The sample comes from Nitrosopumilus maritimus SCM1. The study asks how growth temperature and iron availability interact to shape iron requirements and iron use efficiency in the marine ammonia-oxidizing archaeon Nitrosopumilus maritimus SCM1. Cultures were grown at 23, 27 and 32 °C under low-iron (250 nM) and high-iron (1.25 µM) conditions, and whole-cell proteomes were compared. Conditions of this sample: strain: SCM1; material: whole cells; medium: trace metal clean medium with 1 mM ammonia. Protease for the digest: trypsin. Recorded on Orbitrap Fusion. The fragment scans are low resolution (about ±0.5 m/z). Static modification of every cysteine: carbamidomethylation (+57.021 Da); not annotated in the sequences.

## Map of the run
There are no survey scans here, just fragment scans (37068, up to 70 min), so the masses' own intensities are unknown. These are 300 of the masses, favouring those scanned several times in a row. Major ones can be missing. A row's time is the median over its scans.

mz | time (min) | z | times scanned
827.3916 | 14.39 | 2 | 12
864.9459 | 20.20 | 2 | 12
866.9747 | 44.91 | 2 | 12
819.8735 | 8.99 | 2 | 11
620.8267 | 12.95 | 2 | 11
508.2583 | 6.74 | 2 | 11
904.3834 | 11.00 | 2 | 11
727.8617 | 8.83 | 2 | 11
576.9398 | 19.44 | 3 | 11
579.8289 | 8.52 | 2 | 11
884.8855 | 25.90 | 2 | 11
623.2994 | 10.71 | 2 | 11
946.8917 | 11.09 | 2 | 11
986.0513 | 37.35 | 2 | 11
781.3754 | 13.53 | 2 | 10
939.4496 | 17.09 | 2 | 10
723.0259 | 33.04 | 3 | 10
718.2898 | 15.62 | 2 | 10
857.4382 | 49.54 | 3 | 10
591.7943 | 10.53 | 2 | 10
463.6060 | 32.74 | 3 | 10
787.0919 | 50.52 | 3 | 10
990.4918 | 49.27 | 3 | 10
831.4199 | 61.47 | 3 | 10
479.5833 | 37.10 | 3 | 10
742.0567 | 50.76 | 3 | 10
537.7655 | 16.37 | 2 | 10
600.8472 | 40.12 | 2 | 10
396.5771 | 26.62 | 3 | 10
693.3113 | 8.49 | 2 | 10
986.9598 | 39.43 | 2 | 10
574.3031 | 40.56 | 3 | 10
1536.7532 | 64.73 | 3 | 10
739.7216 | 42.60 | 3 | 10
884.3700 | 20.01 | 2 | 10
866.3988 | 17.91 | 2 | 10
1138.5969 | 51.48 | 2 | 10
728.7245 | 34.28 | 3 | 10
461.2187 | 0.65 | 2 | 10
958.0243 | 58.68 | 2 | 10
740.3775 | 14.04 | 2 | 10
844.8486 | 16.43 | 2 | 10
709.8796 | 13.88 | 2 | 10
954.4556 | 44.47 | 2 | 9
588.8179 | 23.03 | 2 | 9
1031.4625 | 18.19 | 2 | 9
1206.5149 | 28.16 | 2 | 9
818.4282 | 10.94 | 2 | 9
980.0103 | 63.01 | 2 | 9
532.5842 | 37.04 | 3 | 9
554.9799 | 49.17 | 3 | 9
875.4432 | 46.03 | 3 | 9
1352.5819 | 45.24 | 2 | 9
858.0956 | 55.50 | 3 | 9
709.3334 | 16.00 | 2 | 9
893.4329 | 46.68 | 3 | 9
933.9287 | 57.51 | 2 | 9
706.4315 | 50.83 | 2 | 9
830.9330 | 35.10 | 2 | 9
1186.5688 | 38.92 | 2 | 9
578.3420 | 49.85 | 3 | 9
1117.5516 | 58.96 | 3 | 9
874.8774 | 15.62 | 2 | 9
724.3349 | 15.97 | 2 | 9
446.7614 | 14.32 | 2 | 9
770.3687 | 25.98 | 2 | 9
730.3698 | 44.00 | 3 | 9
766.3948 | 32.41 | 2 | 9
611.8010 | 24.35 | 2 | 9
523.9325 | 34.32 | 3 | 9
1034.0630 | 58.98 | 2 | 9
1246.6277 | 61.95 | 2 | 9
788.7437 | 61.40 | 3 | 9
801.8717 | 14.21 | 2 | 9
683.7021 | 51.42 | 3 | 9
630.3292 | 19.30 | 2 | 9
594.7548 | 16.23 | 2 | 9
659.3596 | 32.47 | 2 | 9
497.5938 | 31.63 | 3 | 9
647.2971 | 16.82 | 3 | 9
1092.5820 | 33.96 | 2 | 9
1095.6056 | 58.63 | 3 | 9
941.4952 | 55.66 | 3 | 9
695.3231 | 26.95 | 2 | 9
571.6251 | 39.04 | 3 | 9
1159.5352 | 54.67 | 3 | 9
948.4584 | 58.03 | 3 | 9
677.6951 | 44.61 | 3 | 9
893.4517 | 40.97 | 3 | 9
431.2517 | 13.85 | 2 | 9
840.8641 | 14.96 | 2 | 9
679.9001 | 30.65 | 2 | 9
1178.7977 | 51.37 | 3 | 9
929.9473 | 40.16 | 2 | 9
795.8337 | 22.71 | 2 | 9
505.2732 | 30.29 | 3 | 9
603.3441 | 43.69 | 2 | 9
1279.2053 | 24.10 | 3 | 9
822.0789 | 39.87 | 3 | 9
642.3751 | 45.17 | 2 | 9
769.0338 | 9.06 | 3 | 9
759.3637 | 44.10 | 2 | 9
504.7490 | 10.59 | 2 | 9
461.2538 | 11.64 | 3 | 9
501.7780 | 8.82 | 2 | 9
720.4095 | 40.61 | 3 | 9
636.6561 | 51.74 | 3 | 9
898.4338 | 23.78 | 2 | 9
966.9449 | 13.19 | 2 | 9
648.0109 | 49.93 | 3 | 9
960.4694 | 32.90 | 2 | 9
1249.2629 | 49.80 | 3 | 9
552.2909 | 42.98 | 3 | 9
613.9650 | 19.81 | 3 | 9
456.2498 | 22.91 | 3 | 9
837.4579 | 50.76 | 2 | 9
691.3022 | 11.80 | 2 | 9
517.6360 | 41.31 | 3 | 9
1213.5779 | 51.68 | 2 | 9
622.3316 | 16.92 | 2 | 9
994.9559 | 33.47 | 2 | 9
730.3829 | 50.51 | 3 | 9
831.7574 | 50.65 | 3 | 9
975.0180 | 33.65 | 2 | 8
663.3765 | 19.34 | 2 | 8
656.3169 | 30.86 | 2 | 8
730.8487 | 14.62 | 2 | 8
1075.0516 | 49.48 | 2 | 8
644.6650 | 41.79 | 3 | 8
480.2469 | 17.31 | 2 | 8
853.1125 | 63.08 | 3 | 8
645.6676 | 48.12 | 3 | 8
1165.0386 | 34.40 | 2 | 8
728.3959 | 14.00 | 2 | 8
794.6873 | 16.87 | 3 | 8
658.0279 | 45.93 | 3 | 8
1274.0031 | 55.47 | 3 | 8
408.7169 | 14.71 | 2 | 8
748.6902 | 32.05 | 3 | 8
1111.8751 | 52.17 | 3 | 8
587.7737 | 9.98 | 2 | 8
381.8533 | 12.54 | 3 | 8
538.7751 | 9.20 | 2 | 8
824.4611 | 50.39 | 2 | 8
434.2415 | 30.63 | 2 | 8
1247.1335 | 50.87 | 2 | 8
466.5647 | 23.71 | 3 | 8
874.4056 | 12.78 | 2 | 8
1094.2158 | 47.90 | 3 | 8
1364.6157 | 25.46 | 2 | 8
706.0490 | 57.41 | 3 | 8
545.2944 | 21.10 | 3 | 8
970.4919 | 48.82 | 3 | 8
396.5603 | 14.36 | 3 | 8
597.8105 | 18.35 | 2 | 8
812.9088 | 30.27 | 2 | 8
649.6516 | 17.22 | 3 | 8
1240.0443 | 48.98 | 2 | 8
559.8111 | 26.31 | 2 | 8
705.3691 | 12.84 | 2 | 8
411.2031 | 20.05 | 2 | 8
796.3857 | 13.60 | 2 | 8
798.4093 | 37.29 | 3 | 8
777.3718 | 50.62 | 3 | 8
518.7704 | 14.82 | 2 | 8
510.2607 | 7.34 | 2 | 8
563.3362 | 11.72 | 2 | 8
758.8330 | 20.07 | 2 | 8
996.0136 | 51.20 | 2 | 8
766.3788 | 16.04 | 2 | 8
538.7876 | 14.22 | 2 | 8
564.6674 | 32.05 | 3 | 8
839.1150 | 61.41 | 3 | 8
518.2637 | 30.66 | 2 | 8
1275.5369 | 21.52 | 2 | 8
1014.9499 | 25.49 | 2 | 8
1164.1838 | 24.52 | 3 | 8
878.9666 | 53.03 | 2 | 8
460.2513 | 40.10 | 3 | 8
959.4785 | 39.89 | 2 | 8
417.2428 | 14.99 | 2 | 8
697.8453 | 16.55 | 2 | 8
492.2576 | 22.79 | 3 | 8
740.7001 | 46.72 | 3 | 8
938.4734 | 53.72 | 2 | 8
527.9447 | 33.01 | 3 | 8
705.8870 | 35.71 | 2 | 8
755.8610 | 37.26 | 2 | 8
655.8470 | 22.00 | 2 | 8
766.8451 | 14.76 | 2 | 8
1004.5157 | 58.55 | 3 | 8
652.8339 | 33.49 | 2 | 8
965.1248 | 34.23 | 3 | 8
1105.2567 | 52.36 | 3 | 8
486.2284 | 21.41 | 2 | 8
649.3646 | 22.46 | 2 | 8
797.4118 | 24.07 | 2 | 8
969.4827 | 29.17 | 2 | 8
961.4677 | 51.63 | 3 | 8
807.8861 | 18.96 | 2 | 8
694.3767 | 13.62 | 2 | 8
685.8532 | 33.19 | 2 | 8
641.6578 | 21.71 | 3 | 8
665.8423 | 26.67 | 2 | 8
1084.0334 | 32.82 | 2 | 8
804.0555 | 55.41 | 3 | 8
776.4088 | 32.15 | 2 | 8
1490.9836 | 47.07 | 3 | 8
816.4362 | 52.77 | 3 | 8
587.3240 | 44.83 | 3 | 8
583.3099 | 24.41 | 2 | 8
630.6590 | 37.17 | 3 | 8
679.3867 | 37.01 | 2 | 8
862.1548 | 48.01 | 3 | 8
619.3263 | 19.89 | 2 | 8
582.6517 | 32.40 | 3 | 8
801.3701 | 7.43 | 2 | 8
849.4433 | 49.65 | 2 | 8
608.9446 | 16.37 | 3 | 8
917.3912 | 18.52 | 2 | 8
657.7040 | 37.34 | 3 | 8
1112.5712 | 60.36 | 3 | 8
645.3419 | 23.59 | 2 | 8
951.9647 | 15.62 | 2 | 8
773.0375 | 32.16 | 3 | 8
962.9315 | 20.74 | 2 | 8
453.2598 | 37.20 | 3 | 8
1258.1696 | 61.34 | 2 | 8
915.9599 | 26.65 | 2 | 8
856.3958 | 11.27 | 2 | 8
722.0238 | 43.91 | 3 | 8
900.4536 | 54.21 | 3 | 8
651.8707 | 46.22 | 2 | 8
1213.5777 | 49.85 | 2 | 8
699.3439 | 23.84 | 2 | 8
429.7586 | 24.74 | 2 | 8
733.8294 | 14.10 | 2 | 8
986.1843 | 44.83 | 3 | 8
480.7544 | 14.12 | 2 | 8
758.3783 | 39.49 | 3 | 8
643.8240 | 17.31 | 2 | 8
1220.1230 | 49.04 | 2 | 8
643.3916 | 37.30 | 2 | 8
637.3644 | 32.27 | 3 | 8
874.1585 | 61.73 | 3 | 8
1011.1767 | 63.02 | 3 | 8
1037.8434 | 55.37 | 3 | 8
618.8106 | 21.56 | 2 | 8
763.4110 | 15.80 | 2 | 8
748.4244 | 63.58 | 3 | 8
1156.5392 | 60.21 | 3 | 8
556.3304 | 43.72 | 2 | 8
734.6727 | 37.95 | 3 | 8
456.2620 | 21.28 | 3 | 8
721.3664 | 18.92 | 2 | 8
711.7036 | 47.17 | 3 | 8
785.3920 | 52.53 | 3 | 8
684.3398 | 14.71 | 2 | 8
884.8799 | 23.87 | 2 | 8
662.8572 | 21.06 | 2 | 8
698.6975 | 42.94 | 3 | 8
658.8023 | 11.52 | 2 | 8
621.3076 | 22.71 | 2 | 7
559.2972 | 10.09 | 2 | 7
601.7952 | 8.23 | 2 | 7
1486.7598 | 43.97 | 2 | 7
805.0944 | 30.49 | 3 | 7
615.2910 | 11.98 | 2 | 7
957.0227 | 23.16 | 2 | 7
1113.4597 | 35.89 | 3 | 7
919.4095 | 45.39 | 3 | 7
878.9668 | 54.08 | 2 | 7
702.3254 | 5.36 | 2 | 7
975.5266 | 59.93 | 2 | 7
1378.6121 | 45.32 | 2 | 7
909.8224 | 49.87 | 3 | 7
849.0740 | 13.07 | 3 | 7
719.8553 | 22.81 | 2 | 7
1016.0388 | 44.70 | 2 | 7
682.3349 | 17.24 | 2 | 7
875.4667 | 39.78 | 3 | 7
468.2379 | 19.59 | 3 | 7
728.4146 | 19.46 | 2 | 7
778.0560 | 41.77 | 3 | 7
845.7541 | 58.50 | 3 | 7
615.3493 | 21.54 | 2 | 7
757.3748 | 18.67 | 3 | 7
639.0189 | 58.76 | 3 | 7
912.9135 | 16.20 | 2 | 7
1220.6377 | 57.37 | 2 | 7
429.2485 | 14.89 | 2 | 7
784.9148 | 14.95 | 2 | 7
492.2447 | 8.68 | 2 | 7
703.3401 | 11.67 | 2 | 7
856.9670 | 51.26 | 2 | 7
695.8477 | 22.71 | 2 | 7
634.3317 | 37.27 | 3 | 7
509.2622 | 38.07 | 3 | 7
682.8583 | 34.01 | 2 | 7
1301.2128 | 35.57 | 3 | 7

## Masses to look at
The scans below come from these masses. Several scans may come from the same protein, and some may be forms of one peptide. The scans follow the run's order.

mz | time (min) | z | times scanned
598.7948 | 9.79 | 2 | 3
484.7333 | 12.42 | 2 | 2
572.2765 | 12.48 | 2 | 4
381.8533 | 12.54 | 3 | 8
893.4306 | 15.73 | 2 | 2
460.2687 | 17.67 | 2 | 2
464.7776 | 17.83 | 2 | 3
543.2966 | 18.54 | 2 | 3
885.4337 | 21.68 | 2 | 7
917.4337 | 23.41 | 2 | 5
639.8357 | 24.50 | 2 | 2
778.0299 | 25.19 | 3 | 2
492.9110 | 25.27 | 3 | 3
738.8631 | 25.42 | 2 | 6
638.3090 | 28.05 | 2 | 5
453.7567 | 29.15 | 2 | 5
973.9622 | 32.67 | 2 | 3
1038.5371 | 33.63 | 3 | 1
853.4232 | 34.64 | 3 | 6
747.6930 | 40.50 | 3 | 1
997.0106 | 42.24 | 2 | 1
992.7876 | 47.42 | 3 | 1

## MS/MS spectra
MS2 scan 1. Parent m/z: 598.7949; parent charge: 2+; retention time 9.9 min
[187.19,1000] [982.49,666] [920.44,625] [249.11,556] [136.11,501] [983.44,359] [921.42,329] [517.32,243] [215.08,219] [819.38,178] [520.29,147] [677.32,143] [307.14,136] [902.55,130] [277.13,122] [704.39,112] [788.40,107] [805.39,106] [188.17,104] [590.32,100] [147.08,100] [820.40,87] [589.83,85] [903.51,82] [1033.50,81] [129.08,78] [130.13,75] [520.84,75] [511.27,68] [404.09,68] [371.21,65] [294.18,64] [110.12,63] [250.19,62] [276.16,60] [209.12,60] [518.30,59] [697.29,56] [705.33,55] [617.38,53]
Best match: TIYDNSNEIK
Probability correct: 0.98
Other contenders: n/a
Source protein: Uncharacterized protein (Nmar_1676, A9A2P5)
Annotated peaks: 147.08 y1 +K, 590.32 y5, 704.39 y6 +N, 819.38 y7 +D, 982.49 y8 +Y, 215.08 b2 +TI, 129.08 y1-H2O, 371.21 y3-H2O, 677.32 b6-NH3, 920.44 b8-NH3, 1033.50 b9-NH3, 187.19 a2, 589.83 precursor-H2O^2+, 136.11 imm Y, 705.33 y6 isotope, 820.40 y7 isotope, 921.42 b8-NH3 isotope, 983.44 y8 isotope

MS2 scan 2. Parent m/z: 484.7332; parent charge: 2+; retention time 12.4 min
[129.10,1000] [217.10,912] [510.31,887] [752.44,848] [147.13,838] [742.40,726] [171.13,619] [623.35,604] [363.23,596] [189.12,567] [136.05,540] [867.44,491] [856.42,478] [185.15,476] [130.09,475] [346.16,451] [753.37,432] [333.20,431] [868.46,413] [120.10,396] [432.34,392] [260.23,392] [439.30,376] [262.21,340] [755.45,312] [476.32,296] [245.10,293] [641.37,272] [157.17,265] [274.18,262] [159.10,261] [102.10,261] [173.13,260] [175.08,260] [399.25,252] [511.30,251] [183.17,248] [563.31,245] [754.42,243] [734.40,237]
Best match: TDEIFTDK
Probability correct: 0.99
Other contenders: n/a
Source protein: Uncharacterized protein (Nmar_1676, A9A2P5)
Annotated peaks: 147.13 y1 +K, 262.21 y2 +D, 363.23 y3 +T, 510.31 y4 +F, 623.35 y5 +I, 752.44 y6 +E, 867.44 y7 +D, 217.10 b2 +TD, 346.16 b3 +E, 129.10 y1-H2O, 245.10 y2-NH3, 734.40 y6-H2O, 189.12 a2, 120.10 imm F, 511.30 y4 isotope, 753.37 y6 isotope

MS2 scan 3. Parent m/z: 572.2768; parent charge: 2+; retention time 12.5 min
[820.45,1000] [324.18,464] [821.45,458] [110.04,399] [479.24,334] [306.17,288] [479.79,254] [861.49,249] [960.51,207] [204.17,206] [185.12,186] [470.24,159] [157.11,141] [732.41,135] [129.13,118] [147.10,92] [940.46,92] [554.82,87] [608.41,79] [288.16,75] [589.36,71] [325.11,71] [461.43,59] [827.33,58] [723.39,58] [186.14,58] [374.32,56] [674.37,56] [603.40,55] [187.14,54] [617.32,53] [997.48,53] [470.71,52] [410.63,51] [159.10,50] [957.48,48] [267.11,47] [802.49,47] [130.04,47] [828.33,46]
Best match: GEHPDFSGLGK
Probability correct: 0.99
Other contenders: n/a
Source protein: Geranylgeranyl reductase (Nmar_1514, A9A4V6)
Annotated peaks: 147.10 y1 +K, 204.17 y2 +G, 374.32 y4 +GL, 461.43 y5 +S, 608.41 y6 +F, 723.39 y7 +D, 820.45 y8 +P, 957.48 y9 +H, 479.24 y9^2+, 324.18 b3 +GEH, 827.33 b8, 940.46 b9 +L, 997.48 b10 +G, 129.13 y1-H2O, 802.49 y8-H2O, 470.24 y9-H2O^2+, 306.17 b3-H2O, 159.10 a2, 110.04 imm H, 821.45 y8 isotope

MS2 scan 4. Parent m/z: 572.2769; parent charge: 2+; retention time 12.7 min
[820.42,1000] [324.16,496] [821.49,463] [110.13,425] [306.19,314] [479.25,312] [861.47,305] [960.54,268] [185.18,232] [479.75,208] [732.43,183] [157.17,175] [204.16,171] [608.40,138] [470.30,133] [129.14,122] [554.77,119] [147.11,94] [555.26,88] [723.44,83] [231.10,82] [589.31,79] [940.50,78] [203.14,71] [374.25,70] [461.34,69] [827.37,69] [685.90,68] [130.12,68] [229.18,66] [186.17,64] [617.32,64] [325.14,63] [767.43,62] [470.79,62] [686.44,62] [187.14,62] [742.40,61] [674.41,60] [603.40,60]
The same precursor as scan 3 and at about the same time. The peaks in common include scan 3's y1, y2, y4, y5, y6, y7, y8 and y9^2+.
Best match: GEHPDFSGLGK
Probability correct: 0.99
Other contenders: n/a
Source protein: Geranylgeranyl reductase (Nmar_1514, A9A4V6)
Annotated peaks: 147.11 y1 +K, 204.16 y2 +G, 374.25 y4 +GL, 461.34 y5 +S, 231.10 y5^2+, 608.40 y6 +F, 723.44 y7 +D, 820.42 y8 +P, 479.25 y9^2+ +H, 324.16 b3 +GEH, 827.37 b8, 129.14 y1-H2O, 470.30 y9-H2O^2+, 306.19 b3-H2O, 742.40 a7, 110.13 imm H, 821.49 y8 isotope

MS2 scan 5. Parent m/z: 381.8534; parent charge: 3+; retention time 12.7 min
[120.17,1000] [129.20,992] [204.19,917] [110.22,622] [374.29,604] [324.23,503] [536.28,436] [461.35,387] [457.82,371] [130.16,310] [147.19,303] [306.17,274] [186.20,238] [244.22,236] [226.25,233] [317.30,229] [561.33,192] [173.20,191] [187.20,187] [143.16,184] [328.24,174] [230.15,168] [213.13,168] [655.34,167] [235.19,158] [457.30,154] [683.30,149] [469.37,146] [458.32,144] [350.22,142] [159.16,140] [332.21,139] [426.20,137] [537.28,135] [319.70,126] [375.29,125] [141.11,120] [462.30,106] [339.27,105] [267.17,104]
The same neutral mass as scan 3, in a different charge state and at about the same time. Shared peaks include that scan's b3, y1, y2, y4 and y5.
Best match: GEHPDFSGLGK
Probability correct: 0.99
Other contenders: n/a
Source protein: Geranylgeranyl reductase (Nmar_1514, A9A4V6)
Annotated peaks: 147.19 y1 +K, 204.19 y2 +G, 317.30 y3 +L, 374.29 y4 +G, 461.35 y5 +S, 324.23 b3 +GEH, 536.28 b5 +PD, 683.30 b6 +F, 129.20 y1-H2O, 186.20 y2-H2O, 306.17 b3-H2O, 159.16 a2 or y3^2+, 110.22 imm H, 120.17 imm F, 375.29 y4 isotope, 462.30 y5 isotope, 537.28 b5 isotope

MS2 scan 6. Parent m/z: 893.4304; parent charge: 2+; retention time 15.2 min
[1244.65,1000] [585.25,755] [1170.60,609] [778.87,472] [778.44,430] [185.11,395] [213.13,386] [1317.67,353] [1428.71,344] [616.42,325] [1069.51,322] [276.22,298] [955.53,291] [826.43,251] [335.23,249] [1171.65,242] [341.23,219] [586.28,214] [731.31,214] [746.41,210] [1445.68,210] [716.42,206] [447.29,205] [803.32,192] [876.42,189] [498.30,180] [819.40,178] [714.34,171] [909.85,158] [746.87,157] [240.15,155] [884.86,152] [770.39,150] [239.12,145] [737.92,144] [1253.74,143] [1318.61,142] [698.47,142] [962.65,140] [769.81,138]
Best match: LVQQM[Oxidation]TNEQISYGMK
Probability correct: 0.99
Other contenders: n/a
Source protein: Geranylgeranyl reductase (Nmar_1514, A9A4V6)
Annotated peaks: 335.23 y3 +GMK, 498.30 y4 +Y, 585.25 y5 +S, 698.47 y6 +I, 826.43 y7 +Q, 955.53 y8 +E, 1069.51 y9 +N, 1170.60 y10 +T, 1317.67 y11 +M[Oxidation], 1445.68 y12 +Q, 213.13 b2 +LV, 341.23 b3 +Q, 616.42 b5 +QM[Oxidation], 714.34 y12-H2O^2+, 778.44 y13-H2O^2+, 185.11 a2, 586.28 y5 isotope, 1171.65 y10 isotope, 1318.61 y11 isotope

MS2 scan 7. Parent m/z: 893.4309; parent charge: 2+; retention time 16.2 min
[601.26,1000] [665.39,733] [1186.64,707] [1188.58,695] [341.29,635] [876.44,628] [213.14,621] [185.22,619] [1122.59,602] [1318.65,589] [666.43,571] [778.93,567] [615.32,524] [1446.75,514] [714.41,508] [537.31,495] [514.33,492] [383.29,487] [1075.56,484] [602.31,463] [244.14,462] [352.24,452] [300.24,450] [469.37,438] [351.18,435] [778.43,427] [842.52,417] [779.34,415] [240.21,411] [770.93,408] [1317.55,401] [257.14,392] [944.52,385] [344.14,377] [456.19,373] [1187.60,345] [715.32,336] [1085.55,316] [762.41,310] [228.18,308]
Same precursor as scan 6. A modification may sit on another residue here, which would move the fragments between the two sites. The peaks in common include scan 6's b2, b3 and y11.
Best match: LVQQMTNEQISYGM[Oxidation]K
Probability correct: 0.99
Other contenders: n/a
Source protein: Geranylgeranyl reductase (Nmar_1514, A9A4V6)
Annotated peaks: 351.18 y3 +GM[Oxidation]K, 514.33 y4 +Y, 601.26 y5 +S, 714.41 y6 +I, 842.52 y7 +Q, 1085.55 y9 +NE, 1186.64 y10 +T, 1317.55 y11 +M, 213.14 b2 +LV, 341.29 b3 +Q, 469.37 b4 +Q, 944.52 b8, 185.22 a2, 602.31 y5 isotope, 1187.60 y10 isotope

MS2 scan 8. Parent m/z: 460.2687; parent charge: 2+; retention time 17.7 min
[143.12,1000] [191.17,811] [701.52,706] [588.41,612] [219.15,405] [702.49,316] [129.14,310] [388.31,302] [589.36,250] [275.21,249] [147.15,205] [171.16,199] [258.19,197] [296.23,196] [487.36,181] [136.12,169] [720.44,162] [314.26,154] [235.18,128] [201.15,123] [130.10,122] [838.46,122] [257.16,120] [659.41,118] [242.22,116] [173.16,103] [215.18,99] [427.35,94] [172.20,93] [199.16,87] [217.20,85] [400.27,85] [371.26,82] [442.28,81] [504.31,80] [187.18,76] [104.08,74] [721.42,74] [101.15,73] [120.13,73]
Best match: SMITVIQK
Probability correct: 0.99
Other contenders: n/a
Source protein: Adenylate/guanylate cyclase (Nmar_0850, A9A1B1)
Annotated peaks: 147.15 y1 +K, 275.21 y2 +Q, 388.31 y3 +I, 487.36 y4 +V, 588.41 y5 +T, 701.52 y6 +I, 219.15 b2 +SM, 129.14 y1-H2O, 257.16 y2-H2O, 258.19 y2-NH3, 371.26 y3-NH3, 201.15 b2-H2O, 314.26 b3-H2O, 191.17 a2, 504.31 a5, 104.08 imm M, 589.36 y5 isotope, 702.49 y6 isotope

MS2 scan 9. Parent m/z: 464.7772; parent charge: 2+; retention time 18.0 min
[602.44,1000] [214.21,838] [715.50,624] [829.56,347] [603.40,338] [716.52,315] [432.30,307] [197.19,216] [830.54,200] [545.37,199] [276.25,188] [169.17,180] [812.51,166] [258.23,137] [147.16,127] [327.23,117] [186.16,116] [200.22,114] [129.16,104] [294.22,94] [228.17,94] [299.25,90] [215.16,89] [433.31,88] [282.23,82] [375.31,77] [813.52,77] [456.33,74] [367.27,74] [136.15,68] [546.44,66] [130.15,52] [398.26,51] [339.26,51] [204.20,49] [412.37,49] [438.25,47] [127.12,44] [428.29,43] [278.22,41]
Best match: VNIGLGVEK
Probability correct: 0.99
Other contenders: n/a
Source protein: Geranylgeranyl reductase (Nmar_1514, A9A4V6)
Annotated peaks: 147.16 y1 +K, 276.25 y2 +E, 375.31 y3 +V, 432.30 y4 +G, 545.37 y5 +L, 602.44 y6 +G, 715.50 y7 +I, 829.56 y8 +N, 214.21 b2 +VN, 327.23 b3 +I, 129.16 y1-H2O, 258.23 y2-H2O, 812.51 y8-NH3, 197.19 b2-NH3, 367.27 b4-NH3, 186.16 a2, 299.25 a3, 433.31 y4 isotope, 546.44 y5 isotope, 603.40 y6 isotope, 716.52 y7 isotope, 813.52 y8-NH3 isotope, 830.54 y8 isotope

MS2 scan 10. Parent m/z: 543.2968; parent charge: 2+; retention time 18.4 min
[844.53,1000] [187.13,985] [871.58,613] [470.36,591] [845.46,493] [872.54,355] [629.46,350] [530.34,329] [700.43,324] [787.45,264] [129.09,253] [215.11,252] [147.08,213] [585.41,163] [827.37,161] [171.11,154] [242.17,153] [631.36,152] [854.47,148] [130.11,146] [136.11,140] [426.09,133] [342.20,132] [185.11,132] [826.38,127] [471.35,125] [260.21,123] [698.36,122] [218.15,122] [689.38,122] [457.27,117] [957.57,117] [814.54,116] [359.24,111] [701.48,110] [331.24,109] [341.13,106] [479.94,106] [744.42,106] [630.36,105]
Best match: GALGSDDPIIK
Probability correct: 0.99
Other contenders: n/a
Source protein: Membrane protein-like protein (Nmar_0404, A9A5A1)
Annotated peaks: 147.08 y1 +K, 260.21 y2 +I, 470.36 y4 +PI, 585.41 y5 +D, 700.43 y6 +D, 787.45 y7 +S, 844.53 y8 +G, 957.57 y9 +L, 129.09 b2 +GA, 242.17 b3 +L, 826.38 b9, 471.35 y4 isotope, 701.48 y6 isotope, 845.46 y8 isotope

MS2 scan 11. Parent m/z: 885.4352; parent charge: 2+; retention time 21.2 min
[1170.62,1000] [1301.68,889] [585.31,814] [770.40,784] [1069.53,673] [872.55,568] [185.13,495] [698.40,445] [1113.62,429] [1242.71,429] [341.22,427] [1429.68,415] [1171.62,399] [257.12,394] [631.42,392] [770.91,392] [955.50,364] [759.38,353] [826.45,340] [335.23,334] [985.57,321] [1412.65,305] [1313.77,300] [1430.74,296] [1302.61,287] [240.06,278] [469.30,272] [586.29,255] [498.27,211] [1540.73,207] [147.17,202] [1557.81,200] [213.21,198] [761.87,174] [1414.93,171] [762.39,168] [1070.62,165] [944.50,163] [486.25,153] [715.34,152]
Compared with scan 6, this peptide measures about 15.99 Da lighter. The peaks in common include that scan's y3, y4, y5, y6, y7, y8, y9 and y10. Moved by the same mass: that scan's y11 to 1301.68, y12 to 1429.68.
Best match: LVQQMTNEQISYGMK
Probability correct: 0.99
Other contenders: n/a
Source protein: Geranylgeranyl reductase (Nmar_1514, A9A4V6)
Annotated peaks: 147.17 y1 +K, 335.23 y3 +GM, 498.27 y4 +Y, 585.31 y5 +S, 698.40 y6 +I, 826.45 y7 +Q, 955.50 y8 +E, 1069.53 y9 +N, 1170.62 y10 +T, 1301.68 y11 +M, 1429.68 y12 +Q, 715.34 y12^2+, 1557.81 y13 +Q, 213.21 b2 +LV, 341.22 b3 +Q, 469.30 b4 +Q, 944.50 b8, 1412.65 y12-NH3, 1540.73 y13-NH3, 185.13 a2, 586.29 y5 isotope, 1070.62 y9 isotope, 1171.62 y10 isotope, 1302.61 y11 isotope, 1430.74 y12 isotope

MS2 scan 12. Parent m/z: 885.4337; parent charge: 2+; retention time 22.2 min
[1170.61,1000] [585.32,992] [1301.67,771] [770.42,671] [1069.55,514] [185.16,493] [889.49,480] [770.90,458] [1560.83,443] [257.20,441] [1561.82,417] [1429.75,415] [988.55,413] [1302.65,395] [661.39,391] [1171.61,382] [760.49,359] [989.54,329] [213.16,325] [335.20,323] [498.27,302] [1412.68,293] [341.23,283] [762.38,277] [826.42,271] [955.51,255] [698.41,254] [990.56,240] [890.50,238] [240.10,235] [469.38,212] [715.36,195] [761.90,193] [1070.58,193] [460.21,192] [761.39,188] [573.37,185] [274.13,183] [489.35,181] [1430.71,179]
Same precursor as scan 11. Shared peaks include scan 11's y6, y7, y8, y9, y10, y11, y12 and y12^2+.
Best match: LVQQMTNEQISYGMK
Probability correct: 0.99
Other contenders: n/a
Source protein: Geranylgeranyl reductase (Nmar_1514, A9A4V6)
Annotated peaks: 335.20 y3 +GMK, 498.27 y4 +Y, 585.32 y5 +S, 698.41 y6 +I, 826.42 y7 +Q, 955.51 y8 +E, 1069.55 y9 +N, 1170.61 y10 +T, 1301.67 y11 +M, 1429.75 y12 +Q, 715.36 y12^2+, 213.16 b2 +LV, 341.23 b3 +Q, 469.38 b4 +Q, 1412.68 y12-NH3, 185.16 a2, 1070.58 y9 isotope, 1171.61 y10 isotope, 1302.65 y11 isotope, 1430.71 y12 isotope

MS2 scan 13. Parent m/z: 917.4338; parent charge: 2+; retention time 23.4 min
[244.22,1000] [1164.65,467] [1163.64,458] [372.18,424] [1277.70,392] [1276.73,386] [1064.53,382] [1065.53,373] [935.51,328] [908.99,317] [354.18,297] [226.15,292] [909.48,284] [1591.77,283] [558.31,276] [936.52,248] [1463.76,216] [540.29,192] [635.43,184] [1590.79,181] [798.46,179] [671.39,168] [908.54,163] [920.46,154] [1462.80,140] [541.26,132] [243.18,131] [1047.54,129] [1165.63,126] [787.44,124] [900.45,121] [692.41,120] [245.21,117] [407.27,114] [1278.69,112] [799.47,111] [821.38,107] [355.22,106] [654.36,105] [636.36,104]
Best match: ENQWLVEHYNNYPK
Probability correct: 0.99
Other contenders: n/a
Source protein: Geranylgeranyl reductase (Nmar_1514, A9A4V6)
Annotated peaks: 244.22 y2 +PK, 407.27 y3 +Y, 635.43 y5 +NN, 798.46 y6 +Y, 935.51 y7 +H, 1064.53 y8 +E, 1163.64 y9 +V, 1276.73 y10 +L, 1462.80 y11 +W, 372.18 b3 +ENQ, 558.31 b4 +W, 671.39 b5 +L, 1047.54 y8-NH3, 226.15 b2-H2O, 354.18 b3-H2O, 540.29 b4-H2O, 654.36 b5-NH3, 1590.79 b12 or y12, 908.54 precursor-H2O^2+, 799.47 y6 isotope, 936.52 y7 isotope

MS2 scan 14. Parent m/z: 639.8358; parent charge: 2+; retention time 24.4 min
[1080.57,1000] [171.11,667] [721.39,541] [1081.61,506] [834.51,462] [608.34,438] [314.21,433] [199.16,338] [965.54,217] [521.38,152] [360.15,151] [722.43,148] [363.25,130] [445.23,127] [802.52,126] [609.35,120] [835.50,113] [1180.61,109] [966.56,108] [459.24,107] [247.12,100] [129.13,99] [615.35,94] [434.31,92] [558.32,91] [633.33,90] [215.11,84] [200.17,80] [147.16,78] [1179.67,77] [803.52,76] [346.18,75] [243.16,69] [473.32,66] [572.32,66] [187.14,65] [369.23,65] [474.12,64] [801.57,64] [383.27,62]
Best match: VVDMLLSSASEK
Probability correct: 0.99
Other contenders: n/a
Source protein: Adenylate/guanylate cyclase (Nmar_0850, A9A1B1)
Annotated peaks: 147.16 y1 +K, 363.25 y3 +SE, 434.31 y4 +A, 521.38 y5 +S, 608.34 y6 +S, 721.39 y7 +L, 834.51 y8 +L, 965.54 y9 +M, 1080.57 y10 +D, 1179.67 y11 +V, 199.16 b2 +VV, 314.21 b3 +D, 445.23 b4 +M, 558.32 b5 +L, 129.13 y1-H2O, 346.18 y3-NH3, 171.11 a2, 609.35 y6 isotope, 722.43 y7 isotope, 835.50 y8 isotope, 966.56 y9 isotope, 1081.61 y10 isotope

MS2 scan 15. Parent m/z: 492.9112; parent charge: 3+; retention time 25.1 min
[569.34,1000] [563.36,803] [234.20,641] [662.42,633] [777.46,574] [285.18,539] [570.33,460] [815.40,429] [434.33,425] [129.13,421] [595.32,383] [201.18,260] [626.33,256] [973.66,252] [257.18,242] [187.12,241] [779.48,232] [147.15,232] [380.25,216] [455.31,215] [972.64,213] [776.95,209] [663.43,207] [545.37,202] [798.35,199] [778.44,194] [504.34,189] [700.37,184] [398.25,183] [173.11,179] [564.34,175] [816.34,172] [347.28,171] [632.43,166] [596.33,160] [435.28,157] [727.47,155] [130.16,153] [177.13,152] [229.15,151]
Best match: HFLGNMDVESISK
Probability correct: 0.99
Other contenders: n/a
Source protein: Geranylgeranyl reductase (Nmar_1514, A9A4V6)
Annotated peaks: 147.15 y1 +K, 234.20 y2 +S, 347.28 y3 +I, 434.33 y4 +S, 563.36 y5 +E, 662.42 y6 +V, 777.46 y7 +D, 285.18 b2 +HF, 398.25 b3 +L, 455.31 b4 +G, 569.34 b5 +N, 700.37 b6 +M, 815.40 b7 +D, 129.13 y1-H2O, 545.37 y5-H2O, 798.35 b7-NH3, 257.18 a2, 380.25 b3-H2O or y7-H2O^2+, 435.28 y4 isotope, 564.34 y5 isotope, 570.33 b5 isotope, 663.43 y6 isotope, 778.44 y7 isotope, 816.34 b7 isotope

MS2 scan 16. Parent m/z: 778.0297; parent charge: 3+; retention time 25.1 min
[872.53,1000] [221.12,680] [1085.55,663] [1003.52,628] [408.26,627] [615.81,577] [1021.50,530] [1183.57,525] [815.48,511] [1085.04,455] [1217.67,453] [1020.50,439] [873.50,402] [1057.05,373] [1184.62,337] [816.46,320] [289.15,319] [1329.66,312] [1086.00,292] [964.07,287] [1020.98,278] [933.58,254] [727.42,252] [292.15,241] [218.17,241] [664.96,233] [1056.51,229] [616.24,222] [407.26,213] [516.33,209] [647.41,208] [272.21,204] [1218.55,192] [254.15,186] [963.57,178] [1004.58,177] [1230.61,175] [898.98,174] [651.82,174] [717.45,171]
Best match: YGADEQQSHVDVMGPAMNIAAK
Probability correct: 0.99
Other contenders: n/a
Source protein: Adenylate/guanylate cyclase (Nmar_0850, A9A1B1)
Annotated peaks: 218.17 y2 +AK, 289.15 y3 +A, 516.33 y5 +NI, 647.41 y6 +M, 815.48 y8 +PA, 408.26 y8^2+, 872.53 y9 +G, 1003.52 y10 +M, 1217.67 y12 +DV, 727.42 y14^2+ +HV, 898.98 y17^2+ +QQS, 963.57 y18^2+ +E, 1020.98 y19^2+ +D, 1056.51 y20^2+ +A, 1085.04 y21^2+ +G, 221.12 b2 +YG, 292.15 b3 +A, 407.26 b4 +D, 1230.61 b11, 615.81 b11^2+, 1329.66 b12 +V, 272.21 y3-NH3, 816.46 y8 isotope, 873.50 y9 isotope, 1004.58 y10 isotope, 1218.55 y12 isotope

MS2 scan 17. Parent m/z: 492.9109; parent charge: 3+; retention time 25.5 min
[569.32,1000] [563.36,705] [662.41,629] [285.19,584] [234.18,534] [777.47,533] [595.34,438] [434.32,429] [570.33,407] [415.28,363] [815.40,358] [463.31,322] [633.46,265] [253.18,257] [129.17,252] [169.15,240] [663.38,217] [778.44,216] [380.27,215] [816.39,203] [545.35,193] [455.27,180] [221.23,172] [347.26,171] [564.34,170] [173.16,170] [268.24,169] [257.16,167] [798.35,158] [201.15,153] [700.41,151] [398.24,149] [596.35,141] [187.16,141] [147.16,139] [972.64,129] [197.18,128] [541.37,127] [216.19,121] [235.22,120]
Same precursor as scan 15 and at about the same time. Shared peaks include scan 15's b7, y1, y2, y3, y4, y5, y6 and y7.
Best match: HFLGNMDVESISK
Probability correct: 0.99
Other contenders: n/a
Source protein: Geranylgeranyl reductase (Nmar_1514, A9A4V6)
Annotated peaks: 147.16 y1 +K, 234.18 y2 +S, 347.26 y3 +I, 434.32 y4 +S, 563.36 y5 +E, 662.41 y6 +V, 777.47 y7 +D, 285.19 b2 +HF, 398.24 b3 +L, 455.27 b4 +G, 569.32 b5 +N, 700.41 b6 +M, 815.40 b7 +D, 129.17 y1-H2O, 216.19 y2-H2O, 545.35 y5-H2O, 798.35 b7-NH3, 257.16 a2, 541.37 a5, 380.27 b3-H2O or y7-H2O^2+, 564.34 y5 isotope, 570.33 b5 isotope, 663.38 y6 isotope, 778.44 y7 isotope, 816.39 b7 isotope

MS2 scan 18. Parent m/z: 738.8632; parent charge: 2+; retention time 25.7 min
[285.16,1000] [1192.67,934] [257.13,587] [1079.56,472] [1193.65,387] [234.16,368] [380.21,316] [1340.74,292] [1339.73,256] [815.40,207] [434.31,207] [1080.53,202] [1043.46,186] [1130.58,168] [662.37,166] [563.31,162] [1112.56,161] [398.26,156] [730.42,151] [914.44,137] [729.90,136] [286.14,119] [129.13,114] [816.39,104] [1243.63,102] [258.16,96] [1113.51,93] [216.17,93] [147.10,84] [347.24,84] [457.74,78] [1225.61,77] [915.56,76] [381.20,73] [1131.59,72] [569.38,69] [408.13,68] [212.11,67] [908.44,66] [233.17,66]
The same neutral mass as scan 15, at another charge. Shared peaks include scan 15's b5, b7, y1, y2, y3, y4, y5 and y6.
Best match: HFLGNMDVESISK
Probability correct: 0.99
Other contenders: n/a
Source protein: Geranylgeranyl reductase (Nmar_1514, A9A4V6)
Annotated peaks: 147.10 y1 +K, 234.16 y2 +S, 347.24 y3 +I, 434.31 y4 +S, 563.31 y5 +E, 662.37 y6 +V, 908.44 y8 +MD, 1079.56 y10 +GN, 1192.67 y11 +L, 1339.73 y12 +F, 285.16 b2 +HF, 398.26 b3 +L, 569.38 b5 +GN, 815.40 b7 +MD, 408.13 b7^2+, 914.44 b8 +V, 457.74 b8^2+, 1043.46 b9 +E, 1130.58 b10 +S, 1243.63 b11 +I, 129.13 y1-H2O, 216.17 y2-H2O, 380.21 b3-H2O, 1112.56 b10-H2O, 1225.61 b11-H2O, 257.13 a2, 729.90 precursor-H2O^2+, 816.39 b7 isotope, 915.56 b8 isotope, 1080.53 y10 isotope, 1131.59 b10 isotope, 1193.65 y11 isotope

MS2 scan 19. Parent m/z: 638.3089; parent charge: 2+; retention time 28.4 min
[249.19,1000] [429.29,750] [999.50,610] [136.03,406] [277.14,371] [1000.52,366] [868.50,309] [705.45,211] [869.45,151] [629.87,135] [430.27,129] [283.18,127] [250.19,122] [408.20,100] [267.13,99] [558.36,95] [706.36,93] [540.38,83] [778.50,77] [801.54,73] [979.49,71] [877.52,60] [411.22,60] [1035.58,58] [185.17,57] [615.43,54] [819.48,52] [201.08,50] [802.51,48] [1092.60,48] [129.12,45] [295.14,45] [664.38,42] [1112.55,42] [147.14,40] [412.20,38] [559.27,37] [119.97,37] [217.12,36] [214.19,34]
Best match: YIMYFEPGQK
Probability correct: 0.99
Other contenders: n/a
Source protein: Geranylgeranyl reductase (Nmar_1514, A9A4V6)
Annotated peaks: 147.14 y1 +K, 429.29 y4 +PGQ, 558.36 y5 +E, 705.45 y6 +F, 868.50 y7 +Y, 999.50 y8 +M, 277.14 b2 +YI, 408.20 b3 +M, 129.12 y1-H2O, 411.22 y4-H2O, 540.38 y5-H2O, 249.19 a2, 819.48 a6, 430.27 y4 isotope, 559.27 y5 isotope, 706.36 y6 isotope, 869.45 y7 isotope, 1000.52 y8 isotope

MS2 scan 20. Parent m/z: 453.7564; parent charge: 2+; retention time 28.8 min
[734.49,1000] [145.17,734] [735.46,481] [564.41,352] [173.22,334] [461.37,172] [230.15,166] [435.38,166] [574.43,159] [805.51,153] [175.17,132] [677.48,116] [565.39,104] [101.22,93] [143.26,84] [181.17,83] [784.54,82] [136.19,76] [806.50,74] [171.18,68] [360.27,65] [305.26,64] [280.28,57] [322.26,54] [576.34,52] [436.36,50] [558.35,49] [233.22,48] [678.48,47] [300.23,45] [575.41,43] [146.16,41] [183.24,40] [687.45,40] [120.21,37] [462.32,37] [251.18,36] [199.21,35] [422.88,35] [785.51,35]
Best match: TAGLELFR
Probability correct: 0.99
Other contenders: n/a
Source protein: Geranylgeranyl reductase (Nmar_1514, A9A4V6)
Annotated peaks: 175.17 y1 +R, 322.26 y2 +F, 435.38 y3 +L, 564.41 y4 +E, 677.48 y5 +L, 734.49 y6 +G, 805.51 y7 +A, 173.22 b2 +TA, 230.15 b3 +G, 305.26 y2-NH3, 145.17 a2, 120.21 imm F, 436.36 y3 isotope, 565.39 y4 isotope, 678.48 y5 isotope, 735.46 y6 isotope, 806.50 y7 isotope

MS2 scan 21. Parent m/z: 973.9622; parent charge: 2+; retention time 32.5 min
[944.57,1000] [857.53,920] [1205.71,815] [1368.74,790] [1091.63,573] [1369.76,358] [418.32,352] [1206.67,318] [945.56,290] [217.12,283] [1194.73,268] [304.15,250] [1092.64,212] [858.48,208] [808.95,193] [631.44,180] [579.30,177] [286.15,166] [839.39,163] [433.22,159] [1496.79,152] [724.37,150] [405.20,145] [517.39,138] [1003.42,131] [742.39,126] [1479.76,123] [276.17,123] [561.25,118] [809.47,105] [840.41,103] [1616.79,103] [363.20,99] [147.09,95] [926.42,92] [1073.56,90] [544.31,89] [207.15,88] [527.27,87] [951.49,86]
Best match: TDSFQYNFSPENVGTIK
Probability correct: 0.99
Other contenders: n/a
Source protein: Uncharacterized protein (Nmar_1676, A9A2P5)
Annotated peaks: 147.09 y1 +K, 418.32 y4 +GTI, 517.39 y5 +V, 631.44 y6 +N, 857.53 y8 +PE, 944.57 y9 +S, 1091.63 y10 +F, 1205.71 y11 +N, 1368.74 y12 +Y, 1496.79 y13 +Q, 217.12 b2 +TD, 304.15 b3 +S, 579.30 b5 +FQ, 742.39 b6 +Y, 1003.42 b8 +NF, 1479.76 y13-NH3, 286.15 b3-H2O, 433.22 b4-H2O, 561.25 b5-H2O, 724.37 b6-H2O, 839.39 b7-NH3, 276.17 a3, 1073.56 b9-NH3 or y10-H2O, 840.41 b7-NH3 isotope, 858.48 y8 isotope, 945.56 y9 isotope, 1092.64 y10 isotope, 1206.67 y11 isotope, 1369.76 y12 isotope

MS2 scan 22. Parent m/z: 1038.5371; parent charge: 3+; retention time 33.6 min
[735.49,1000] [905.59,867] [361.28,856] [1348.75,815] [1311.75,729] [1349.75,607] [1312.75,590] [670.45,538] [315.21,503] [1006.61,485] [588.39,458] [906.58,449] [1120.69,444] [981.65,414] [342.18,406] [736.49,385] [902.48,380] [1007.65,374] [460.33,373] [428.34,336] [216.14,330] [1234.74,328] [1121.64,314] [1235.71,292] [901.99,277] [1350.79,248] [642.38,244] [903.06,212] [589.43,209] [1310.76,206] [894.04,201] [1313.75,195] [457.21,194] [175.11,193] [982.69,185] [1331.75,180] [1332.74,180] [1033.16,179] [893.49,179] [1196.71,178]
Best match: NTVIKNPTLSQDPEDINNNTGIFQVSVR
Probability correct: 0.99
Other contenders: n/a
Source protein: Geranylgeranyl reductase (Nmar_1514, A9A4V6)
Annotated peaks: 175.11 y1 +R, 361.28 y3 +SV, 460.33 y4 +V, 588.39 y5 +Q, 735.49 y6 +F, 905.59 y8 +GI, 1006.61 y9 +T, 1120.69 y10 +N, 1234.74 y11 +N, 1348.75 y12 +N, 901.99 y16^2+, 216.14 b2 +NT, 315.21 b3 +V, 428.34 b4 +I, 670.45 b6 +KN, 981.65 b9 +PTL, 1196.71 b11 +SQ, 1311.75 b12 +D, 1331.75 y12-NH3, 642.38 a6, 589.43 y5 isotope, 736.49 y6 isotope, 906.58 y8 isotope, 982.69 b9 isotope, 1007.65 y9 isotope, 1121.64 y10 isotope, 1235.71 y11 isotope, 1312.75 b12 isotope, 1332.74 y12-NH3 isotope, 1349.75 y12 isotope

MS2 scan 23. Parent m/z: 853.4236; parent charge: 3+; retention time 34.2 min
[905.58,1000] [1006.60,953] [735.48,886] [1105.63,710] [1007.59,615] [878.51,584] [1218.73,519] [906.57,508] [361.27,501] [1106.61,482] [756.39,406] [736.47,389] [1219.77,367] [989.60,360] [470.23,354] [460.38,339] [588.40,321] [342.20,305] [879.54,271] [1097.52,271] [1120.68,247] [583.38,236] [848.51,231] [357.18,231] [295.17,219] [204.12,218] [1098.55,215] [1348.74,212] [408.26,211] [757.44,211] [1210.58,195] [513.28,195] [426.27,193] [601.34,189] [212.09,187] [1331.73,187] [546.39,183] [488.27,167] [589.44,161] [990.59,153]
Against scan 22, the neutral mass is about 555.34 Da lighter. The peaks in common include that scan's y3, y4, y5, y6, y8, y9, y10 and y12. Shifted by that mass: that scan's b9 to 426.27 (b4 here), b12 to 756.39 (b7 here).
Best match: NPTLSQDPEDINNNTGIFQVSVR
Probability correct: 0.99
Other contenders: n/a
Source protein: Geranylgeranyl reductase (Nmar_1514, A9A4V6)
Annotated peaks: 361.27 y3 +SVR, 460.38 y4 +V, 588.40 y5 +Q, 735.48 y6 +F, 848.51 y7 +I, 905.58 y8 +G, 1006.60 y9 +T, 1120.68 y10 +N, 1348.74 y12 +NN, 212.09 b2 +NP, 426.27 b4 +TL, 513.28 b5 +S, 756.39 b7 +QD, 1097.52 b10 +PED, 1210.58 b11 +I, 989.60 y9-NH3, 1331.73 y12-NH3, 295.17 b3-H2O, 408.26 b4-H2O, 589.44 y5 isotope, 736.47 y6 isotope, 757.44 b7 isotope, 906.57 y8 isotope, 990.59 y9-NH3 isotope, 1007.59 y9 isotope, 1098.55 b10 isotope

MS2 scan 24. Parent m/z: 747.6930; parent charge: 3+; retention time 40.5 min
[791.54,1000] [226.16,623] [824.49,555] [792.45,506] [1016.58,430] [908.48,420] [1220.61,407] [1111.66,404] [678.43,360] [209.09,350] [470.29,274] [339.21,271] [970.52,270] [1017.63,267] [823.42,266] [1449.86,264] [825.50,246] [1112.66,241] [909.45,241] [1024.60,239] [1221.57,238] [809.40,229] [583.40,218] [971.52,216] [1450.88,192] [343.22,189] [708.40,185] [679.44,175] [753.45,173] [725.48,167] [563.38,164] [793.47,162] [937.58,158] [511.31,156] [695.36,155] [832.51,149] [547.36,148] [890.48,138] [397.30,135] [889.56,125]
Best match: ENTHNVNVISYFDSVNNFK
Probability correct: 0.90
Other contenders: n/a
Source protein: Uncharacterized protein (Nmar_1676, A9A2P5)
Annotated peaks: 708.40 y6, 823.42 y7 +D, 970.52 y8 +F, 1220.61 y10 +SY, 695.36 b6, 809.40 b7 +N, 908.48 b8 +V, 511.31 b9^2+ +I, 226.16 b2-H2O, 890.48 b8-H2O, 909.45 b8 isotope, 1221.57 y10 isotope

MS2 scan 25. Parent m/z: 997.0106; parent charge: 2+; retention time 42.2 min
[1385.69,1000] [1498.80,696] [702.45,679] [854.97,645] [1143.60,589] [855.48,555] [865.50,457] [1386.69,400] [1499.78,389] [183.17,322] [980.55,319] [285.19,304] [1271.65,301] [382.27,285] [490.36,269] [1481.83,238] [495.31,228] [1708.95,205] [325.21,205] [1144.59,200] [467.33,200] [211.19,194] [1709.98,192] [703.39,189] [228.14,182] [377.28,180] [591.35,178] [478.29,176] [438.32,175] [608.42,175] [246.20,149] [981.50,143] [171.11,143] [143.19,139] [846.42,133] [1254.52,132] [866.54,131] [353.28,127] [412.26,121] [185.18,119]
Best match: GINPILNQYDYPDLMVK
Probability correct: 0.99
Other contenders: n/a
Source protein: Adenylate/guanylate cyclase (Nmar_0850, A9A1B1)
Annotated peaks: 246.20 y2 +VK, 377.28 y3 +M, 490.36 y4 +L, 702.45 y6 +PD, 865.50 y7 +Y, 980.55 y8 +D, 1143.60 y9 +Y, 1271.65 y10 +Q, 1385.69 y11 +N, 1498.80 y12 +L, 1708.95 y14 +PI, 854.97 y14^2+, 171.11 b2 +GI, 285.19 b3 +N, 382.27 b4 +P, 495.31 b5 +I, 608.42 b6 +L, 228.14 y2-H2O, 1481.83 y12-NH3, 478.29 b5-NH3, 591.35 b6-NH3, 143.19 a2, 467.33 a5, 703.39 y6 isotope, 866.54 y7 isotope, 981.50 y8 isotope, 1144.59 y9 isotope, 1386.69 y11 isotope, 1499.78 y12 isotope, 1709.98 y14 isotope

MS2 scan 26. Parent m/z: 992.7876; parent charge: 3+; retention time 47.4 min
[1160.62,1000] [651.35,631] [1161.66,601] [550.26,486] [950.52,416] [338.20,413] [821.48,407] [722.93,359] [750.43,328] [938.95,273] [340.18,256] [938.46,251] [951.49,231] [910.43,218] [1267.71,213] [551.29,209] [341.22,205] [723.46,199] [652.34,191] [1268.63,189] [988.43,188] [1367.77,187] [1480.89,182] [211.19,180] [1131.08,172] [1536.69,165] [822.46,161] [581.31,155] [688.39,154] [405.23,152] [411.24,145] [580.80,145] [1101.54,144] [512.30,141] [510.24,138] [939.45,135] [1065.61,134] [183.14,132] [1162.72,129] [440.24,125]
Best match: SDSQMYFELGPGQGDGFPLEAVTPDYR
Probability correct: 0.90
Other contenders: n/a
Source protein: Uncharacterized protein (Nmar_1676, A9A2P5)
Annotated peaks: 338.20 y2 +YR, 550.26 y4 +PD, 651.35 y5 +T, 750.43 y6 +V, 821.48 y7 +A, 411.24 y7^2+, 950.52 y8 +E, 1160.62 y10 +PL, 580.80 y10^2+, 1536.69 y14, 910.43 y17^2+ +PGQ, 938.95 y18^2+ +G, 988.43 b8, 1101.54 b9 +L, 551.29 y4 isotope, 652.34 y5 isotope, 822.46 y7 isotope, 951.49 y8 isotope, 1161.66 y10 isotope

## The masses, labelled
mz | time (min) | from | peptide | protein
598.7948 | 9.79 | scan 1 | TIYDNSNEIK | Uncharacterized protein (A9A2P5)
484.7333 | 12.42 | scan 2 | TDEIFTDK | Uncharacterized protein (A9A2P5)
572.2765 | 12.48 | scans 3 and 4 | GEHPDFSGLGK | Geranylgeranyl reductase (A9A4V6)
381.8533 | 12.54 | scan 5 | GEHPDFSGLGK | Geranylgeranyl reductase (A9A4V6)
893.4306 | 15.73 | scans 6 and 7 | LVQQMTNEQISYGM[Oxidation]K | Geranylgeranyl reductase (A9A4V6)
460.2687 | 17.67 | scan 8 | SMITVIQK | Adenylate/guanylate cyclase (A9A1B1)
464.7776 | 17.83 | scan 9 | VNIGLGVEK | Geranylgeranyl reductase (A9A4V6)
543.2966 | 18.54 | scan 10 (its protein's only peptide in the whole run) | GALGSDDPIIK | Membrane protein-like protein (A9A5A1) (rests on one peptide)
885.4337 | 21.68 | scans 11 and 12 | LVQQMTNEQISYGMK | Geranylgeranyl reductase (A9A4V6)
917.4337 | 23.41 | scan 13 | ENQWLVEHYNNYPK | Geranylgeranyl reductase (A9A4V6)
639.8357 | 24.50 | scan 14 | VVDMLLSSASEK | Adenylate/guanylate cyclase (A9A1B1)
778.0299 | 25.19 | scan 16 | YGADEQQSHVDVMGPAMNIAAK | Adenylate/guanylate cyclase (A9A1B1)
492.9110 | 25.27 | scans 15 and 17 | HFLGNMDVESISK | Geranylgeranyl reductase (A9A4V6)
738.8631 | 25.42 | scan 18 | HFLGNMDVESISK | Geranylgeranyl reductase (A9A4V6)
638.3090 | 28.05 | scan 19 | YIMYFEPGQK | Geranylgeranyl reductase (A9A4V6)
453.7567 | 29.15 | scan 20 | TAGLELFR | Geranylgeranyl reductase (A9A4V6)
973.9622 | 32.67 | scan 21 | TDSFQYNFSPENVGTIK | Uncharacterized protein (A9A2P5)
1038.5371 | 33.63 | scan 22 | NTVIKNPTLSQDPEDINNNTGIFQVSVR | Geranylgeranyl reductase (A9A4V6)
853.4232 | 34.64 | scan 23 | NPTLSQDPEDINNNTGIFQVSVR | Geranylgeranyl reductase (A9A4V6)
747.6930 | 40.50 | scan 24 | ENTHNVNVISYFDSVNNFK | Uncharacterized protein (A9A2P5)
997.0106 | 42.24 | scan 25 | GINPILNQYDYPDLMVK | Adenylate/guanylate cyclase (A9A1B1)
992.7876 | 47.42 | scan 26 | SDSQMYFELGPGQGDGFPLEAVTPDYR | Uncharacterized protein (A9A2P5)

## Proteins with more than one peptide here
- Scans 1, 2, 21, 24 and 26: 5 peptides of Uncharacterized protein (Nmar_1676, A9A2P5). These scans cover residues 106-115, 189-207, 295-321, 345-352 and 384-400 of its 573 residues.
- Scans 3, 4, 5, 6, 7, 9, 11, 12, 13, 15, 17, 18, 19, 20, 22 and 23: 9 peptides of Geranylgeranyl reductase (Nmar_1514, A9A4V6). These scans cover residues 197-206, 240-248, 275-302, 374-381, 383-421 and 444-457 of its 485 residues.
- Scans 8, 14, 16 and 25: 4 peptides of Adenylate/guanylate cyclase (Nmar_0850, A9A1B1). These scans cover residues 32-43, 164-188 and 201-222 of its 278 residues.